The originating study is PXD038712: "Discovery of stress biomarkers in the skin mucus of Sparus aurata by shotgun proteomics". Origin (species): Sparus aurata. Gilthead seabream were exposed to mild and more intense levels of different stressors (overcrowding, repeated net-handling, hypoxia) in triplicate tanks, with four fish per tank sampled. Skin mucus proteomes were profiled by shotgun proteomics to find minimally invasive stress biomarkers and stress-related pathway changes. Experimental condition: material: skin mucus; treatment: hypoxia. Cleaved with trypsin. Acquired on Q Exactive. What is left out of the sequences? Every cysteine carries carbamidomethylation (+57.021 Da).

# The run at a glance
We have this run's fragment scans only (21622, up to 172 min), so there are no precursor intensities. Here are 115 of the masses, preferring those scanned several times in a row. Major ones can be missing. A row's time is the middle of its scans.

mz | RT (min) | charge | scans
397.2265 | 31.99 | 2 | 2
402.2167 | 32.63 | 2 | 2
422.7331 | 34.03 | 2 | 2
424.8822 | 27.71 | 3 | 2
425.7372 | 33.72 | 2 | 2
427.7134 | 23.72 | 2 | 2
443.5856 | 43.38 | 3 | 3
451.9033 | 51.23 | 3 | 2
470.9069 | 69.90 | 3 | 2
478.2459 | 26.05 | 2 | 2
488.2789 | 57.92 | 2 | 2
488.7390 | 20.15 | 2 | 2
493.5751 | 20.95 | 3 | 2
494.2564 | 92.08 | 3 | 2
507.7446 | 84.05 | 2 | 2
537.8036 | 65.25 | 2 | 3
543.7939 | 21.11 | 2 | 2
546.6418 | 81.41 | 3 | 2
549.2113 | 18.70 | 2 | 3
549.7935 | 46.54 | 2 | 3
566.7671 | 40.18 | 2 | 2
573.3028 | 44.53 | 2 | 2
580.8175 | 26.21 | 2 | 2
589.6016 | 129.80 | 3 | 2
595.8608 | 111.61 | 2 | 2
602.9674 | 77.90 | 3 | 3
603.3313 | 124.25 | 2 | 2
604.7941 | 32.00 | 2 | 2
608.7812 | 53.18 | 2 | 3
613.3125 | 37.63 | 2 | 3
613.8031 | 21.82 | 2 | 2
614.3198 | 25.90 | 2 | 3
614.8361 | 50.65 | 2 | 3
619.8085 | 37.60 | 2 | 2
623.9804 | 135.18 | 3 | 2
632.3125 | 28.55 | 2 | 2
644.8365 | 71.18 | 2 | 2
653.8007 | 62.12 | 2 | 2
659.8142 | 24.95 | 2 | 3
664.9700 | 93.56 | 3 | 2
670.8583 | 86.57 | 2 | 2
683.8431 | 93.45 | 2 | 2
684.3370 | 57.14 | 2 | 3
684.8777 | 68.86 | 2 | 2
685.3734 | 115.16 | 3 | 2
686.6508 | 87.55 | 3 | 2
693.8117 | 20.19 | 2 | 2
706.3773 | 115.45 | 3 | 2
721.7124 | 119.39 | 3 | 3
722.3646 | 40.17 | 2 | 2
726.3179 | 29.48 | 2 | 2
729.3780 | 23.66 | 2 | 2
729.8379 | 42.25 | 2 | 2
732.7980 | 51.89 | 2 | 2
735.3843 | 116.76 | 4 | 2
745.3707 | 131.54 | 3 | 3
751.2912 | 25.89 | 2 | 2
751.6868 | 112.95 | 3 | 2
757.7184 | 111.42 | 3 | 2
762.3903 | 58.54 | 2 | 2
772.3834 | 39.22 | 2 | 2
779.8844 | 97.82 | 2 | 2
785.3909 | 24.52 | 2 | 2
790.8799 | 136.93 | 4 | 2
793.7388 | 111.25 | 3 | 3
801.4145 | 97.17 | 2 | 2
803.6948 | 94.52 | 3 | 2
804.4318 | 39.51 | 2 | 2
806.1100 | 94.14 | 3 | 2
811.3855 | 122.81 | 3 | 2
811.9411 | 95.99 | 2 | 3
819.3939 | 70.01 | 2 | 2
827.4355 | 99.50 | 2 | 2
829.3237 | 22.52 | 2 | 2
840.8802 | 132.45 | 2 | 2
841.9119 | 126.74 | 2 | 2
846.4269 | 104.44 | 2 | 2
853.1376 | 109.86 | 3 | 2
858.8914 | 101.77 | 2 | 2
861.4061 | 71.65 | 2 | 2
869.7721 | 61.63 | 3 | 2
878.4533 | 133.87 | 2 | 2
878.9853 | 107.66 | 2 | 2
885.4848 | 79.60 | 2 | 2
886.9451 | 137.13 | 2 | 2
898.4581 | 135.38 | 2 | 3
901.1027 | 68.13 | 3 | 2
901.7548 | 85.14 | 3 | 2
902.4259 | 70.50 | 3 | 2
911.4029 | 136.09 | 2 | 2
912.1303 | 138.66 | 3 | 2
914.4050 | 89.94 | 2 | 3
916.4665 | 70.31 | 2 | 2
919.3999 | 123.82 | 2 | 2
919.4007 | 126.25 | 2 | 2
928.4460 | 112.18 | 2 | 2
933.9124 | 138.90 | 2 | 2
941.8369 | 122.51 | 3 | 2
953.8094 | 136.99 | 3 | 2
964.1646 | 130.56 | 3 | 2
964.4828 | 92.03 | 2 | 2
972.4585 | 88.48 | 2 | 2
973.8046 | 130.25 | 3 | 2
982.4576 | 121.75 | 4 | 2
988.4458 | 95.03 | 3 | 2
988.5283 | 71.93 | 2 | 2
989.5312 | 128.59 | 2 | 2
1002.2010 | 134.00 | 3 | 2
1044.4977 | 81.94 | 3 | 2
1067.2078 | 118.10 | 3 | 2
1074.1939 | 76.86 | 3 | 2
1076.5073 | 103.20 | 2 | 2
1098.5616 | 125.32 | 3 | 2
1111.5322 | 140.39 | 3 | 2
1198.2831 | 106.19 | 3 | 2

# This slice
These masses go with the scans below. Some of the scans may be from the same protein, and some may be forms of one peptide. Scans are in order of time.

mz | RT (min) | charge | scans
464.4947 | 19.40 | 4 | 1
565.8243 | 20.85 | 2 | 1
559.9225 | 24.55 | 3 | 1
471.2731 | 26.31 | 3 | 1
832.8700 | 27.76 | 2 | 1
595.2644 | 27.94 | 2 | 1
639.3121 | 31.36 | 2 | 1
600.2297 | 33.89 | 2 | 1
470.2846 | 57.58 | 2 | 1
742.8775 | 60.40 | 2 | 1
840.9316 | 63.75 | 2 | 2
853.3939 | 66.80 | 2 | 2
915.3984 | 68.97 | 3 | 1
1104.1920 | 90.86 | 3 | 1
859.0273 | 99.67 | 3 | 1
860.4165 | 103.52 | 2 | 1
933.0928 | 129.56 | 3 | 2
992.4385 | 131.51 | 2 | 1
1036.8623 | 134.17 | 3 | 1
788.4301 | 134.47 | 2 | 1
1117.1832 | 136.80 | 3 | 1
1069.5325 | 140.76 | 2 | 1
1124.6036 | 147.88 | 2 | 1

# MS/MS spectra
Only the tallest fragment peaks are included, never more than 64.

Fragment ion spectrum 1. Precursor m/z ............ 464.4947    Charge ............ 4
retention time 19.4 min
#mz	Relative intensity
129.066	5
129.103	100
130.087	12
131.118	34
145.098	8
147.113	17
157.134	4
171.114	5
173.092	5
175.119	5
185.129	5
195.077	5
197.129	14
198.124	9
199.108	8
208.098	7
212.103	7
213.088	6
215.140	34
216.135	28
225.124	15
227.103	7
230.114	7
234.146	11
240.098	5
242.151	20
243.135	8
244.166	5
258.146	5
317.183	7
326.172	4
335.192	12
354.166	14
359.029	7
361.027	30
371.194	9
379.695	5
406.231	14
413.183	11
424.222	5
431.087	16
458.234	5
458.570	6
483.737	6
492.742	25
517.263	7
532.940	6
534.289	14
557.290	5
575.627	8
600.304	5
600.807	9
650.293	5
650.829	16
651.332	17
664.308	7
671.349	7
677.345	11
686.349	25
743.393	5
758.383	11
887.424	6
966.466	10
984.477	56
Matched peaks: 147.113 [y1 +K], 234.146 [y2 +S], 335.192 [y3 +T], 406.231 [y4 +A], 534.289 [y5 +Q], 671.349 [y6 +H], 758.383 [y7 +S], 379.695 [y7^2], 887.424 [y8 +E], 984.477 [y9 +P], 492.742 [y9^2], 600.304 [y11^2 +SK], 650.829 [y12^2 +T], 686.349 [y13^2 +A], 242.151 [b2 +LQ], 371.194 [b3 +E], 743.393 [b7], 129.103 [y1-H2O], 130.087 [y1-NH3], 216.135 [y2-H2O], 317.183 [y3-H2O], 517.263 [y5-NH3], 966.466 [y9-H2O], 483.737 [y9-H2O^2], 677.345 [y13-H2O^2], 225.124 [b2-NH3], 354.166 [b3-NH3], 145.098 [int(AT-CO)], 157.134 [int(LA-CO)], 173.092 [int(AT)], 185.129 [int(LA)], 199.108 [int(PE-CO)], 215.140 [int(EL-CO)], 227.103 [int(PE)], 243.135 [int(EL)], 650.293 [int(PESHQA)], 651.332 [y12^2 M+1]
Matches:
#1 LQELATSKPESHQATSK, probability 99%

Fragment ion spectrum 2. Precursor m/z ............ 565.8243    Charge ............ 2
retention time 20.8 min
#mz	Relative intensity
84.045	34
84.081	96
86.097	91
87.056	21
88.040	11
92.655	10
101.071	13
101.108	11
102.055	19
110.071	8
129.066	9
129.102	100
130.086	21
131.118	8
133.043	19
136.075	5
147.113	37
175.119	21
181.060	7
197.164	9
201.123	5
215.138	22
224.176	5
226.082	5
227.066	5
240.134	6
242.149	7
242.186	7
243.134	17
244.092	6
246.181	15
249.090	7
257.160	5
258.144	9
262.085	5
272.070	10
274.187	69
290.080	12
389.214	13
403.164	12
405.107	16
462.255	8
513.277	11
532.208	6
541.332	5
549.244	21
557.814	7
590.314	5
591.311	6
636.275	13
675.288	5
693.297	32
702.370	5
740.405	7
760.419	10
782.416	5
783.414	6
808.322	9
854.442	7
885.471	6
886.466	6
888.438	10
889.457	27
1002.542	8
Matched peaks: 147.113 [y1 +K], 246.181 [y2 +V], 462.255 [y4 +SE], 590.314 [y5 +Q], 760.419 [y7 +AV], 889.457 [y8 +E], 1002.542 [y9 +L], 242.186 [b2 +KL], 541.332 [b5 +EAV], 885.471 [b8 +QSE], 129.102 [y1-H2O], 130.086 [y1-NH3], 224.176 [b2-H2O], 101.108 [a1], 84.045 [immonium E-H2O], 84.081 [immonium K-NH3], 86.097 [immonium L/I], 101.071 [immonium Q], 102.055 [immonium E]
Matches:
#1 KLEAVQSEVK, probability 99%
Likely co-fragmented peptide: IECEDQNDGSCDVR/3 at m/z 566.22, with 175.119 [y1], 243.134 [b2], 274.187 [y2], 389.214 [y3], 403.164 [b3], 532.208 [b4], 549.244 [y4], 636.275 [y5], 693.297 [y6], 808.322 [y7]

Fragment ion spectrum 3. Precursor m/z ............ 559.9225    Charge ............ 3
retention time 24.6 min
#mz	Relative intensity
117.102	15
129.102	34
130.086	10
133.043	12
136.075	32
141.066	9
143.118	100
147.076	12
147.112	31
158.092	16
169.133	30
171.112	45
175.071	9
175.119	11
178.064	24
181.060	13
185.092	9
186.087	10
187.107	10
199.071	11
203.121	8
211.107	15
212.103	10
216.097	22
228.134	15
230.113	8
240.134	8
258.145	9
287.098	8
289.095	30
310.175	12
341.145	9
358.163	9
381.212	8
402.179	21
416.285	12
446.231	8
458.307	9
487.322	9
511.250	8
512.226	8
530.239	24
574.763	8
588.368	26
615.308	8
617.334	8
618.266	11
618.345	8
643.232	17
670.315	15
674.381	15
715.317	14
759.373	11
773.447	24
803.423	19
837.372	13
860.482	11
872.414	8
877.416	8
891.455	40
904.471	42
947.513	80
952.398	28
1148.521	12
Matched peaks: 147.112 [y1 +K], 310.175 [y2 +Y], 837.372 [y7], 952.398 [y8 +D], 1148.521 [y10 +PV], 574.763 [y10^2], 289.095 [b2 +CQ], 402.179 [b3 +L], 530.239 [b4 +Q], 129.102 [y1-H2O], 130.086 [y1-NH3], 147.076 [y2-NH3^2], 211.107 [y3-H2O^2], 512.226 [b4-H2O], 133.043 [a1], 136.075 [immonium Y]
Matches:
#1 CQLQPVDSSSHEYK, probability 99%
Likely co-fragmented peptide: AVSSGQTAGLVK/2 at m/z 559.31, with 171.112 [b2], 258.145 [b3], 416.285 [y4], 487.322 [y5], 588.368 [y6], 773.447 [y8], 860.482 [y9], 947.513 [y10]

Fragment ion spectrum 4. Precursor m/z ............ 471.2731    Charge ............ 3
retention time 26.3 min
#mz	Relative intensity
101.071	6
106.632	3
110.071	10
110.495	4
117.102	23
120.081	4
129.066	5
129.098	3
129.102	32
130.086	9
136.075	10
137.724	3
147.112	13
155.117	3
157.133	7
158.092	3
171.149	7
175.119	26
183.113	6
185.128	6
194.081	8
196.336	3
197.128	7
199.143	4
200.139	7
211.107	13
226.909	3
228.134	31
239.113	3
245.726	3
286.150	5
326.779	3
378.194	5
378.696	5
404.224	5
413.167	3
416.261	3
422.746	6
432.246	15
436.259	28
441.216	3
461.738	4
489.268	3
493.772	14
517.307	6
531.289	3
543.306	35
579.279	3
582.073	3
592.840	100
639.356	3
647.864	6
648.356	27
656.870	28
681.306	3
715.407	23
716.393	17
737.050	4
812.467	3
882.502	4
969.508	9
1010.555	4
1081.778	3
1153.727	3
Matched peaks: 175.119 [y1 +R], 416.261 [y3 +IQ], 517.307 [y4 +T], 715.407 [y6 +PT], 436.259 [y7^2 +R], 493.772 [y8^2 +D], 543.306 [y9^2 +V], 592.840 [y10^2 +V], 656.870 [y11^2 +Q], 228.134 [b2 +VQ], 158.092 [y1-NH3], 286.150 [y2-NH3], 969.508 [y8-NH3], 647.864 [y11-H2O^2], 648.356 [y11-NH3^2], 211.107 [b2-NH3], 200.139 [a2], 171.149 [int(VV-CO)], 199.143 [int(VV)], 101.071 [immonium Q]
Matches:
#1 VQVVDRPTTIQR, probability 99%

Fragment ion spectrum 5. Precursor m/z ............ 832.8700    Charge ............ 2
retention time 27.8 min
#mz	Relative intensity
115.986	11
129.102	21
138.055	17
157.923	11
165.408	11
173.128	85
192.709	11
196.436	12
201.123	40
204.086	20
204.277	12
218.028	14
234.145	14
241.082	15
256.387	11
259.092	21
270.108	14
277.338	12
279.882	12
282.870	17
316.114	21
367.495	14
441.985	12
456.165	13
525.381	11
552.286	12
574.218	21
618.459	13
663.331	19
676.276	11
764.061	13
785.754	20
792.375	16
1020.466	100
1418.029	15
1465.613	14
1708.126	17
Matched peaks: 663.331 [y6], 792.375 [y7 +E], 1020.466 [y9 +PM], 201.123 [b2 +TV], 129.102 [y1-H2O], 173.128 [a2], 316.114 [int(EGE)], 574.218 [int(PMETD)]
Matches:
#1 TVEGEEPMETDQTAK, probability 90%

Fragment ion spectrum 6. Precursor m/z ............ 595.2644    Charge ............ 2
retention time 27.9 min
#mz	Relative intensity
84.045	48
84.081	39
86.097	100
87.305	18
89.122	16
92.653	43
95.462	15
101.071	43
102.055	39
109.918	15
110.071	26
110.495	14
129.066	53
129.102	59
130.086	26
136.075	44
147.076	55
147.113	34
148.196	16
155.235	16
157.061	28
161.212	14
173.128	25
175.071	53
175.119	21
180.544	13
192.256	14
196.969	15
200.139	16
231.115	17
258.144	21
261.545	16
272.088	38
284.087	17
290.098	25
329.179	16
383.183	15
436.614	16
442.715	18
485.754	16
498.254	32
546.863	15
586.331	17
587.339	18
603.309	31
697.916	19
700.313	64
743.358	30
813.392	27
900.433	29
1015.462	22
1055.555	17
Matched peaks: 147.113 [y1 +K], 498.254 [y4 +YST], 700.313 [y6 +SD], 813.392 [y7 +L], 900.433 [y8 +S], 1015.462 [y9 +D], 175.071 [b2 +SS], 290.098 [b3 +D], 129.102 [y1-H2O], 130.086 [y1-NH3], 157.061 [b2-H2O], 272.088 [b3-H2O], 147.076 [a2], 84.081 [immonium K-NH3], 86.097 [immonium L/I], 136.075 [immonium Y]
Matches:
#1 SSDSLSDYSTK, probability 99%

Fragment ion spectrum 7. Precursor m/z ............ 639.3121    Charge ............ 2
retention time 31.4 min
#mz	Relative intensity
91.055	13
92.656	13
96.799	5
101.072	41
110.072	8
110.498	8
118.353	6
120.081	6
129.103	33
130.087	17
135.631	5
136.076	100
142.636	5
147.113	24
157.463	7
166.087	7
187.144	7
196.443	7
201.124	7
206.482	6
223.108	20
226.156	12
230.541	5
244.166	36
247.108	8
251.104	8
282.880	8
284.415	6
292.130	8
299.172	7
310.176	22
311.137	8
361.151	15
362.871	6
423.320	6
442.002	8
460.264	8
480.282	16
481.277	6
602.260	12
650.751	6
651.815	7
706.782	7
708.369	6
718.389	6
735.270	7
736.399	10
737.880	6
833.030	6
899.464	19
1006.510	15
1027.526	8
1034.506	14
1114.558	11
Matched peaks: 147.113 [y1 +K], 310.176 [y2 +Y], 480.282 [y4 +AV], 736.399 [y6 +QQ], 899.464 [y7 +Y], 1027.526 [y8 +Q], 1114.558 [y9 +S], 251.104 [b2 +YS], 129.103 [y1-H2O], 130.087 [y1-NH3], 361.151 [b3-H2O], 223.108 [a2], 299.172 [int(QAV)], 101.072 [immonium Q], 136.076 [immonium Y]
Matches:
#1 YSQYQQAVYK, probability 99%

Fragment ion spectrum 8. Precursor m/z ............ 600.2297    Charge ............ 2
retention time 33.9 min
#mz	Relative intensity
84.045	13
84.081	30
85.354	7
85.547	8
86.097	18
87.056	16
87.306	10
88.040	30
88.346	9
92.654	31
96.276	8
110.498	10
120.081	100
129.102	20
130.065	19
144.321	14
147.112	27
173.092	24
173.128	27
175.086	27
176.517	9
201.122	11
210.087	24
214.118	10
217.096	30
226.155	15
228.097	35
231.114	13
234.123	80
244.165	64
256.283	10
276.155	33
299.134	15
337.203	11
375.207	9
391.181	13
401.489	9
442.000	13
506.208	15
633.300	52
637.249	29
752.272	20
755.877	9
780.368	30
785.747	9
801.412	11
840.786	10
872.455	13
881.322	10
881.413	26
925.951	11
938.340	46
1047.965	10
Matched peaks: 147.112 [y1 +K], 276.155 [y2 +E], 391.181 [y3 +D], 506.208 [y4 +D], 637.249 [y5 +M], 752.272 [y6 +D], 881.322 [y7 +E], 938.340 [y8 +G], 129.102 [y1-H2O], 87.056 [a1], 234.123 [a2], 84.045 [immonium E-H2O], 84.081 [immonium K-NH3], 88.040 [immonium D], 120.081 [immonium F]
Matches:
#1 NFGEDMDDEK, probability 99%

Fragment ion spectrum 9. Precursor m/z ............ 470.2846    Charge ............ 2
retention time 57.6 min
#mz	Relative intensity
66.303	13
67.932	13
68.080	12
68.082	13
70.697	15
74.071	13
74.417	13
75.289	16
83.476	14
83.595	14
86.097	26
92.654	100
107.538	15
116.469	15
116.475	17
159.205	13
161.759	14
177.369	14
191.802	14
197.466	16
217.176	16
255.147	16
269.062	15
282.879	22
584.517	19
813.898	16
Matched peaks: 255.147 [y2 +VH], 86.097 [immonium L/I]
Matches:
#1 KTAASLLVH, probability 60%

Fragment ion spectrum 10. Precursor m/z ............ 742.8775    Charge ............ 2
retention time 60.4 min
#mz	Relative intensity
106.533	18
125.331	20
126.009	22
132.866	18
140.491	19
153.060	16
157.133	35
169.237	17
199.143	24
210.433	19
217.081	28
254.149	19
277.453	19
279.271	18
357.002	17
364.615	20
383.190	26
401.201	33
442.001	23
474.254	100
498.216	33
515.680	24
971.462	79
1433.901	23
Matched peaks: 474.254 [y4], 971.462 [y9], 401.201 [b4], 254.149 [b3-H2O], 383.190 [b4-H2O], 157.133 [a2], 217.081 [int(SE)], 498.216 [int(PEGVD)]
Matches:
#1 LASELPEGVDPTEK, probability 60%

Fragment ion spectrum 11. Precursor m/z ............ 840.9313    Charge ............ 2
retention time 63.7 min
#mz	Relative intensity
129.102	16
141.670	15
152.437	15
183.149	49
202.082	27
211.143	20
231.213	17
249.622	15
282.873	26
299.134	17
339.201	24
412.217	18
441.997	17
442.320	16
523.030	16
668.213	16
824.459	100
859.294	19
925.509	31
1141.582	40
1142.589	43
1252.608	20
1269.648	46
Matched peaks: 824.459 [y7], 925.509 [y8 +T], 1141.582 [y10 +SE], 1269.648 [y11 +Q], 202.082 [b2 +SN], 299.134 [b3 +P], 412.217 [b4 +I], 1252.608 [y11-NH3], 183.149 [int(PI-CO)], 211.143 [int(PI)], 339.201 [int(PIQ)], 1142.589 [y10 M+1]
Matches:
#1 SNPIQSETPPVDQLR, probability 90%

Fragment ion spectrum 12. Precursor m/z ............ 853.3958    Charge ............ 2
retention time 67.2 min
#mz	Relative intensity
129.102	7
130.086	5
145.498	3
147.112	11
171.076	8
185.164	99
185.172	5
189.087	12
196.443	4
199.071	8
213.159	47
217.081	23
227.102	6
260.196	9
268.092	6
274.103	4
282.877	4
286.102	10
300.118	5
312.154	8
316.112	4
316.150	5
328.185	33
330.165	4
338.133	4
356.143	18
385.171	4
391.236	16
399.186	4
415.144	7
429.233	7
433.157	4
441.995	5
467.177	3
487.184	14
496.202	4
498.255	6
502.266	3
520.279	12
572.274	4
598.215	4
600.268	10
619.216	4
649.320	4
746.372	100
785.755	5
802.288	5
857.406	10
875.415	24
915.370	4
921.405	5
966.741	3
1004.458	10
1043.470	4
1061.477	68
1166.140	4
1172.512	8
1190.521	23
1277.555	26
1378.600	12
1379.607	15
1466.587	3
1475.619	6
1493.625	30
Matched peaks: 147.112 [y1 +K], 260.196 [y2 +L], 391.236 [y3 +M], 520.279 [y4 +E], 649.320 [y5 +E], 746.372 [y6 +P], 875.415 [y7 +E], 1004.458 [y8 +E], 1061.477 [y9 +G], 1190.521 [y10 +E], 1277.555 [y11 +S], 1378.600 [y12 +T], 1493.625 [y13 +D], 213.159 [b2 +IV], 328.185 [b3 +D], 429.233 [b4 +T], 129.102 [y1-H2O], 130.086 [y1-NH3], 502.266 [y4-H2O], 857.406 [y7-H2O], 1043.470 [y9-H2O], 1172.512 [y10-H2O], 1475.619 [y13-H2O], 498.255 [b5-H2O], 185.164 [a2], 171.076 [int(TS-H2O)], 189.087 [int(TS)], 199.071 [int(DT-H2O)], 217.081 [int(DT)], 227.102 [int(EP)], 274.103 [int(SEG)], 316.112 [int(EGE)], 316.150 [int(VDT)], 338.133 [int(EEP-H2O)], 356.143 [int(EEP)], 433.157 [int(DTSE)], 487.184 [int(PEEM)], 600.268 [int(PEEML)], 1379.607 [y12 M+1]
Matches:
#1 IVDTSEGEEPEEMLK, probability 99%

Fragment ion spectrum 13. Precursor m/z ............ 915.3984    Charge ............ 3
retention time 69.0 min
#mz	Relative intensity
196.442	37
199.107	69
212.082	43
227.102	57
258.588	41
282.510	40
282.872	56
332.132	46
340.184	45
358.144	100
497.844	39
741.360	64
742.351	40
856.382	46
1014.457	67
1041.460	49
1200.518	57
Matched peaks: 741.360 [y6], 856.382 [y7 +N[Deamidated]], 1014.457 [y9 +AS], 1200.518 [y11 +AD], 358.144 [b3 +MPE], 340.184 [int(PEL)]
Matches:
#1 MPELAESTPEEDSKADASN[Deamidated]SACLYK, probability 60%

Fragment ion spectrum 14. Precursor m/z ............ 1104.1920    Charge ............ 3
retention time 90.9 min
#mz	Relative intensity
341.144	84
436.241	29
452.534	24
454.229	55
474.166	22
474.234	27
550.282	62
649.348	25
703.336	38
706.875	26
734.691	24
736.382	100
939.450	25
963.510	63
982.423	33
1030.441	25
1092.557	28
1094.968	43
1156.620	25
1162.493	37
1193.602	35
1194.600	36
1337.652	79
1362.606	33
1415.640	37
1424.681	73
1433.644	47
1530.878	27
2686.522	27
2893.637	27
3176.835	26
Matched peaks: 436.241 [y4], 550.282 [y5 +N], 649.348 [y6 +V], 736.382 [y7 +S], 963.510 [y9 +NL], 1092.557 [y10 +E], 1193.602 [y11 +T], 1337.652 [y13 +GS], 1424.681 [y14 +S], 939.450 [y18^2], 474.234 [b5], 703.336 [b7 +TQ], 1162.493 [b11], 1362.606 [b13 +LS], 1433.644 [b14 +A], 1030.441 [b10-NH3], 1415.640 [b14-H2O], 341.144 [int(PNE)], 454.229 [int(PNEL)], 1194.600 [y11 M+1]
Matches:
#1 PFGATTQSQEDLSAPNELSGSTENLSVNSTTK, probability 90%

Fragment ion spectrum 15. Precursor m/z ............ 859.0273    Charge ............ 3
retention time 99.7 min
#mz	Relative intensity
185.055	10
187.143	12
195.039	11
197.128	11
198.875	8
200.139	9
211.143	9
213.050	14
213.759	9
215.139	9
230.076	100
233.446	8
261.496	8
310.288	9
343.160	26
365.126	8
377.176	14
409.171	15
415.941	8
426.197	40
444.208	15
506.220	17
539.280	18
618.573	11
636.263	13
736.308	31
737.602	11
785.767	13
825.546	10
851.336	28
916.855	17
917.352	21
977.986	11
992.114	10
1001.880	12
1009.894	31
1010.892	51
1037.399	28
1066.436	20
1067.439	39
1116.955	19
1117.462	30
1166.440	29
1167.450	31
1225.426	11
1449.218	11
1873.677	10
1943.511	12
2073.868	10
Matched peaks: 377.176 [y3 +SRD], 506.220 [y4 +E], 736.308 [y6 +TE], 851.336 [y7 +D], 1037.399 [y9 +GE], 1166.440 [y10 +E], 916.855 [y16^2], 1009.894 [y17^2 +W], 1066.436 [y18^2 +L], 1116.955 [y19^2 +T], 230.076 [b2 +DN], 343.160 [b3 +L], 444.208 [b4 +T], 213.050 [b2-NH3], 426.197 [b4-H2O], 539.280 [b5-H2O], 187.143 [int(LT-CO)], 197.128 [int(LT-H2O)], 215.139 [int(LT)], 917.352 [y16^2 M+1], 1117.462 [y19^2 M+1], 1167.450 [y10 M+1]
Matches:
#1 DNLTLWTSDNQVEGEDTEESRD plus a sodium ion in place of a proton (+21.982 Da), site not determined, probability 90%

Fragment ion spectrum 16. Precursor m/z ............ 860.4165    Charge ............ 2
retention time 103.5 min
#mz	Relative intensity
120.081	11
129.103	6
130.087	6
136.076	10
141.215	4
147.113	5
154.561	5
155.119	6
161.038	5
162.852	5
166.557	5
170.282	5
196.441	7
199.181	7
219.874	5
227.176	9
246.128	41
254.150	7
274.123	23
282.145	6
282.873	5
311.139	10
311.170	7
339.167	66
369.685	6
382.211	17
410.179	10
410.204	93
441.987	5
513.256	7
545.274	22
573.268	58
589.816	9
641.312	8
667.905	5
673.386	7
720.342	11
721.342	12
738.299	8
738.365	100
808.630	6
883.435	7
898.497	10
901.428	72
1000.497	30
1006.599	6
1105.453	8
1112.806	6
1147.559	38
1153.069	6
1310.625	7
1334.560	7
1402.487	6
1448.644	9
Matched peaks: 513.256 [y4], 641.312 [y6 +GA], 738.365 [y7 +P], 901.428 [y8 +Y], 1000.497 [y9 +V], 1147.559 [y10 +F], 1310.625 [y11 +Y], 282.145 [b3 +[Gln->pyro-Glu]-QLG], 339.167 [b4 +G], 410.204 [b5 +A], 573.268 [b6 +Y], 720.342 [b7 +F], 721.342 [y7-NH3], 254.150 [a3], 311.170 [a4], 382.211 [a5], 545.274 [a6], 311.139 [int(YF)], 410.179 [int(ASHN)], 120.081 [immonium F], 136.076 [immonium Y]
Matches:
#1 [Gln->pyro-Glu]-QLGGAYFVYPGASHNR, probability 99%

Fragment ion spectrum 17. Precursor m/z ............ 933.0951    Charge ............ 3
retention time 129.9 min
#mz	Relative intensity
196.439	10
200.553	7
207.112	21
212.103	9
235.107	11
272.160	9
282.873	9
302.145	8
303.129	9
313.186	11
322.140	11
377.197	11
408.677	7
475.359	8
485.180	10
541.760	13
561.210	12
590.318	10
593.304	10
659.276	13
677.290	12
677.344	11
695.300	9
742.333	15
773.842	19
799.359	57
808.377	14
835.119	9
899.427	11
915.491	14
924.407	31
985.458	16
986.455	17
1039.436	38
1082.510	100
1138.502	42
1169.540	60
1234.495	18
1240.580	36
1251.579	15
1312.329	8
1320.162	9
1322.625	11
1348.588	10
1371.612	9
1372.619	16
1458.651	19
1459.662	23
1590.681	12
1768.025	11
Matched peaks: 590.318 [y6], 677.344 [y7 +S], 924.407 [y9 +SC], 1039.436 [y10 +D], 1138.502 [y11 +V], 1251.579 [y12 +L], 1322.625 [y13 +A], 593.304 [b5], 1234.495 [b10], 773.842 [b13^2 +LQA], 272.160 [int(SLA)], 313.186 [int(ALQ)]
Matches:
#1 LDNLHSCYCALQALVDSCSGDSLAK, probability 90%
#2 SFSSQSAIVGSRMSMASPSVGSMFMAR selected as M+1, probability 5%
The fragments do not clearly separate these candidates.

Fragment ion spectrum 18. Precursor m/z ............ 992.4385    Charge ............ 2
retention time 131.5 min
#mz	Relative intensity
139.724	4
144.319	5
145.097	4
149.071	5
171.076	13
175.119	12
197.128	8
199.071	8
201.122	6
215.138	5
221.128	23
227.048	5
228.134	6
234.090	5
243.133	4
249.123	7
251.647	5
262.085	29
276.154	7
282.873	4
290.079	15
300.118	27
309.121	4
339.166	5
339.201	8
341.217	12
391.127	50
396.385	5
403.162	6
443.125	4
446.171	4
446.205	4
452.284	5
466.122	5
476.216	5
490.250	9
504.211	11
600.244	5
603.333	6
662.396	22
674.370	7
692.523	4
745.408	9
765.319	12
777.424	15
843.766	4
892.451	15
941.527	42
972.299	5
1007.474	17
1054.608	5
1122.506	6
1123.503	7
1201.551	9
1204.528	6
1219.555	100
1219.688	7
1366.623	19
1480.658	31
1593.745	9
Matched peaks: 175.119 [y1 +R], 662.396 [y5], 777.424 [y6 +D], 892.451 [y7 +D], 1007.474 [y8 +D], 1122.506 [y9 +D], 1219.555 [y10 +P], 1366.623 [y11 +F], 1480.658 [y12 +N], 1593.745 [y13 +I], 262.085 [b2 +TC], 391.127 [b3 +E], 504.211 [b4 +I], 765.319 [b6 +NF], 1201.551 [y10-H2O], 600.244 [b5-H2O], 234.090 [a2], 476.216 [a4], 215.138 [int(EI-CO)], 228.134 [int(IN)], 243.133 [int(EI)], 290.079 [int(CE)], 341.217 [int(LLN)], 403.162 [int(CEI)], 1123.503 [y9 M+1]
Matches:
#1 TCEINFPDDDDLLNFR, probability 99%

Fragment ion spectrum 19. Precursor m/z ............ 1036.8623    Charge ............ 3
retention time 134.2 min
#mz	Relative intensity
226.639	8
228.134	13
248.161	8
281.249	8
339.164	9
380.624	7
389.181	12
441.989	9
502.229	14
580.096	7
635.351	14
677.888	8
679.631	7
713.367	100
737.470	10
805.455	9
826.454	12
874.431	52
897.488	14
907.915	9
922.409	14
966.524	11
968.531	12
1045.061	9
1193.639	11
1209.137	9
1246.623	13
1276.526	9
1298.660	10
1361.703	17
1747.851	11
Matched peaks: 713.367 [y6], 826.454 [y7 +I], 897.488 [y8 +A], 968.531 [y9 +A], 1246.623 [y11 +FM], 1747.851 [y16], 874.431 [y16^2], 805.455 [b8], 1193.639 [b11 +PYQ], 1361.703 [b13 +PA], 228.134 [int(IN)], 339.164 [int(PPSG)], 389.181 [int(PYQ)], 502.229 [int(PPSGY)], 635.351 [int(PNPVIN)]
Matches:
#1 AVPNPVINPYQPAPPSGYFMAAIPQAQNR, probability 45%
#2 AVPNPVLNPYQPAPPSGYFMAAIPQAQNR, probability 45%
The I/L forms fit the peaks equally well.

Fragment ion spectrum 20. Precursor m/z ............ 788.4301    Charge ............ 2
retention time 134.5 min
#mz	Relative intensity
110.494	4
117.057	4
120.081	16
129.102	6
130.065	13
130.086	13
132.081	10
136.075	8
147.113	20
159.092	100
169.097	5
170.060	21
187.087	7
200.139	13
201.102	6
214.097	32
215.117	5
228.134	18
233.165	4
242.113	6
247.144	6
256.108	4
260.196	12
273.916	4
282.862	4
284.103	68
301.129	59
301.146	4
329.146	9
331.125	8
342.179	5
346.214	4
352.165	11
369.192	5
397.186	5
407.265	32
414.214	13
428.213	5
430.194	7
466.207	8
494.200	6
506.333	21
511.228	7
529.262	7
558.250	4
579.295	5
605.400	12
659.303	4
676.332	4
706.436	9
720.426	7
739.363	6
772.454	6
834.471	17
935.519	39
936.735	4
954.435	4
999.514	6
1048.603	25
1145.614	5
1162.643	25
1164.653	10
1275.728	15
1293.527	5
Matched peaks: 147.113 [y1 +K], 260.196 [y2 +I], 407.265 [y3 +F], 506.333 [y4 +V], 605.400 [y5 +V], 720.426 [y6 +D], 834.471 [y7 +N], 935.519 [y8 +T], 1048.603 [y9 +L], 1162.643 [y10 +N], 1275.728 [y11 +L], 301.129 [b2 +WN], 414.214 [b3 +L], 129.102 [y1-H2O], 130.086 [y1-NH3], 1145.614 [y10-NH3], 284.103 [b2-NH3], 397.186 [b3-NH3], 511.228 [b4-NH3], 954.435 [b8-NH3], 200.139 [int(NL-CO)], 228.134 [int(NL)], 247.144 [int(VF)], 329.146 [int(NDV)], 331.125 [int(TND)], 342.179 [int(NLN)], 346.214 [int(VVF)], 428.213 [int(NDVV)], 430.194 [int(TNDV)], 120.081 [immonium F], 159.092 [immonium W]
Matches:
#1 WNLNLTNDVVFIK, probability 99%

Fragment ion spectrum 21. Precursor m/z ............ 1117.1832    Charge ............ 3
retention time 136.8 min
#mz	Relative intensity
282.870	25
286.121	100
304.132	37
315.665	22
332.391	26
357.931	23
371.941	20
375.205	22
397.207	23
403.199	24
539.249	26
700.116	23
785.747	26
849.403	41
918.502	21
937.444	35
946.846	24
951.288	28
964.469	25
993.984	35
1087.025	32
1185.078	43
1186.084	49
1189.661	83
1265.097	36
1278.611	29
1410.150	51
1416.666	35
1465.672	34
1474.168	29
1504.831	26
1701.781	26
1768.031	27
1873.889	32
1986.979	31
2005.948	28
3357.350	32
Matched peaks: 849.403 [y7], 1278.611 [y11], 1701.781 [y15], 1873.889 [y17 +TA], 937.444 [y17^2], 1986.979 [y18 +L], 993.984 [y18^2], 1087.025 [y19^2 +W], 1185.078 [y21^2 +PV], 1265.097 [y22^2 +C], 1474.168 [y26^2], 304.132 [b3 +ATM], 403.199 [b4 +V], 1465.672 [y26-NH3^2], 286.121 [b3-H2O], 375.205 [a4]
Matches:
#1 ATMVESSDCPVWLTASQAHCGIVGMVNCLR, probability 90%

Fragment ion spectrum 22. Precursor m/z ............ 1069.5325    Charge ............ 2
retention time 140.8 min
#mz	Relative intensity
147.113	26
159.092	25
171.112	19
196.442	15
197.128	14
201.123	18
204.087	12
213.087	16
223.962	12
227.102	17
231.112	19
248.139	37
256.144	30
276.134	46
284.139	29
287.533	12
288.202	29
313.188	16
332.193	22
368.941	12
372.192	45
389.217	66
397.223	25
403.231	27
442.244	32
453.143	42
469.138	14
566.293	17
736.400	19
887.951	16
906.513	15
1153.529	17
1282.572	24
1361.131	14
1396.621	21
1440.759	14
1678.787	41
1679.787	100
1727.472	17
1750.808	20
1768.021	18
Matched peaks: 147.113 [y1 +K], 332.193 [y3 +AN], 403.231 [y4 +A], 566.293 [y5 +Y], 1153.529 [y10], 1282.572 [y11 +E], 1678.787 [y14 +PWI], 276.134 [b2 +QF], 389.217 [b3 +L], 372.192 [b3-NH3], 442.244 [b4-H2O], 248.139 [a2], 256.144 [int(PW-CO)], 284.139 [int(PW)], 397.223 [int(PWI)], 159.092 [immonium W]
Matches:
#1 QFLAPWIESQDWAYAANK, probability 90%

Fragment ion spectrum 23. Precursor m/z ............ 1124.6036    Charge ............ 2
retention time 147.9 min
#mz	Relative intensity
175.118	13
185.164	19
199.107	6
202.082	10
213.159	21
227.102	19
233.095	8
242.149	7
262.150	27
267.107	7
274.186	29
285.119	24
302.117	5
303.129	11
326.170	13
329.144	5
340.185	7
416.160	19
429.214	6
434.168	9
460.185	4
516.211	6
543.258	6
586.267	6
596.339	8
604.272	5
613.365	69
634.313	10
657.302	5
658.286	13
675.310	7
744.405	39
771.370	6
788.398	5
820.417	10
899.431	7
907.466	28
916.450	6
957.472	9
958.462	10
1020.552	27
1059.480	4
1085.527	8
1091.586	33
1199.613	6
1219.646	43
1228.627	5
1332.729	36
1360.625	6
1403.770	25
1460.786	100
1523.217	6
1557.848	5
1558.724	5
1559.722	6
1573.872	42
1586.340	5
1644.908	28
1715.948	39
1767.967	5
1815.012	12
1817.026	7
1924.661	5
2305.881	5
Matched peaks: 175.118 [y1 +R], 274.186 [y2 +V], 613.365 [y5 +PLE], 744.405 [y6 +M], 907.466 [y7 +Y], 1020.552 [y8 +L], 1091.586 [y9 +A], 1219.646 [y10 +Q], 1332.729 [y11 +L], 1403.770 [y12 +A], 1460.786 [y13 +G], 1573.872 [y14 +L], 1644.908 [y15 +A], 1715.948 [y16 +A], 1815.012 [y17 +V], 202.082 [b2 +NS], 303.129 [b3 +T], 434.168 [b4 +M], 604.272 [b6 +VA], 675.310 [b7 +A], 788.398 [b8 +L], 916.450 [b10 +GA], 1228.627 [b13 +LQA], 596.339 [y5-NH3], 285.119 [b3-H2O], 416.160 [b4-H2O], 516.211 [b5-NH3], 586.267 [b6-H2O], 657.302 [b7-H2O], 658.286 [b7-NH3], 771.370 [b8-NH3], 899.431 [b10-NH3], 233.095 [int(TM)], 242.149 [int(LQ)], 340.185 [int(PLE)]
Matches:
#1 NSTMVAALGALQALYMPLEVR, probability 90%

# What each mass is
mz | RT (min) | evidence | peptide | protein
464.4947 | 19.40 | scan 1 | LQELATSKPESHQATSK | FASN
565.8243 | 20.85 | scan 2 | KLEAVQSEVK | krt1-c5 (or a close relative)
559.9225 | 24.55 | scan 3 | CQLQPVDSSSHEYK | PARP2
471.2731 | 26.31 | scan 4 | VQVVDRPTTIQR | FASN
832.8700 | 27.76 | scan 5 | TVEGEEPMETDQTAK | HSPA4
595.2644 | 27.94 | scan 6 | SSDSLSDYSTK | apol1
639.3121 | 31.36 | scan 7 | YSQYQQAVYK | PRMT5
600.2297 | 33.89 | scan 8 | NFGEDMDDEK | pabpc1a
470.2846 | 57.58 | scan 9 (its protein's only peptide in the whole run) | KTAASLLVH (uncertain) | parp4, if the peptide is right (rests on one peptide)
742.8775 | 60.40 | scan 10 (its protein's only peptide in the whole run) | LASELPEGVDPTEK (uncertain) | AVIL, if the peptide is right (rests on one peptide)
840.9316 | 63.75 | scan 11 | SNPIQSETPPVDQLR | Septin-type G domain-containing protein (A0A671WIY5)
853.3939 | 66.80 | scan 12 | IVDTSEGEEPEEMLK | CAPG
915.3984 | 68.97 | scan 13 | MPELAESTPEEDSKADASN[Deamidated]SACLYK (uncertain) | CAPG, if the peptide is right
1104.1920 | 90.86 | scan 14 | PFGATTQSQEDLSAPNELSGSTENLSVNSTTK | apol1
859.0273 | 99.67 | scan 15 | DNLTLWTSDNQVEGEDTEESRD plus a sodium ion in place of a proton (+21.982 Da), site not determined | Tyrosine 3-monooxygenase/tryptophan 5-monooxygenase activation protein, beta polypeptide like (A0A671V5M6)
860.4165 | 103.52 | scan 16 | [Gln->pyro-Glu]-QLGGAYFVYPGASHNR | HD domain-containing protein (A0A671W541)
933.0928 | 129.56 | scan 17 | LDNLHSCYCALQALVDSCSGDSLAK | DNPEP
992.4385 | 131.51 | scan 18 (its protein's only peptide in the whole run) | TCEINFPDDDDLLNFR | ube2m (rests on one peptide)
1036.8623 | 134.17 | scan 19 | AVPNPVINPYQPAPPSGYFMAAIPQAQNR (I or L uncertain) | pabpc1a
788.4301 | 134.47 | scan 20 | WNLNLTNDVVFIK | HD domain-containing protein (A0A671W541)
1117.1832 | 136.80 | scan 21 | ATMVESSDCPVWLTASQAHCGIVGMVNCLR | FASN
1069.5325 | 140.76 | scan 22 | QFLAPWIESQDWAYAANK | STAT3
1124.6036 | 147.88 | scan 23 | NSTMVAALGALQALYMPLEVR | Zgc:152830 (A0A671U9K6)

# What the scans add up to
- Scans 1, 4 and 21: 3 peptides of Fatty acid synthase (FASN, A0A671VHI1). These scans cover residues 374-385, 1443-1472 and 2196-2212 of its 2513 residues.
- Scans 6 and 14: 2 peptides of Uncharacterized LOC115573344 (apol1, A0A671WG68). These scans cover residues 58-68 and 221-252 of its 1056 residues.
- Scans 8 and 19: 2 peptides of Polyadenylate-binding protein (pabpc1a, A0A671V875). These scans cover residues 197-206 and 391-419 of its 635 residues.
- Scans 16 and 20: 2 peptides of HD domain-containing protein (LOC115585100, A0A671W541). These scans cover residues 60-75 and 172-184 of its 473 residues.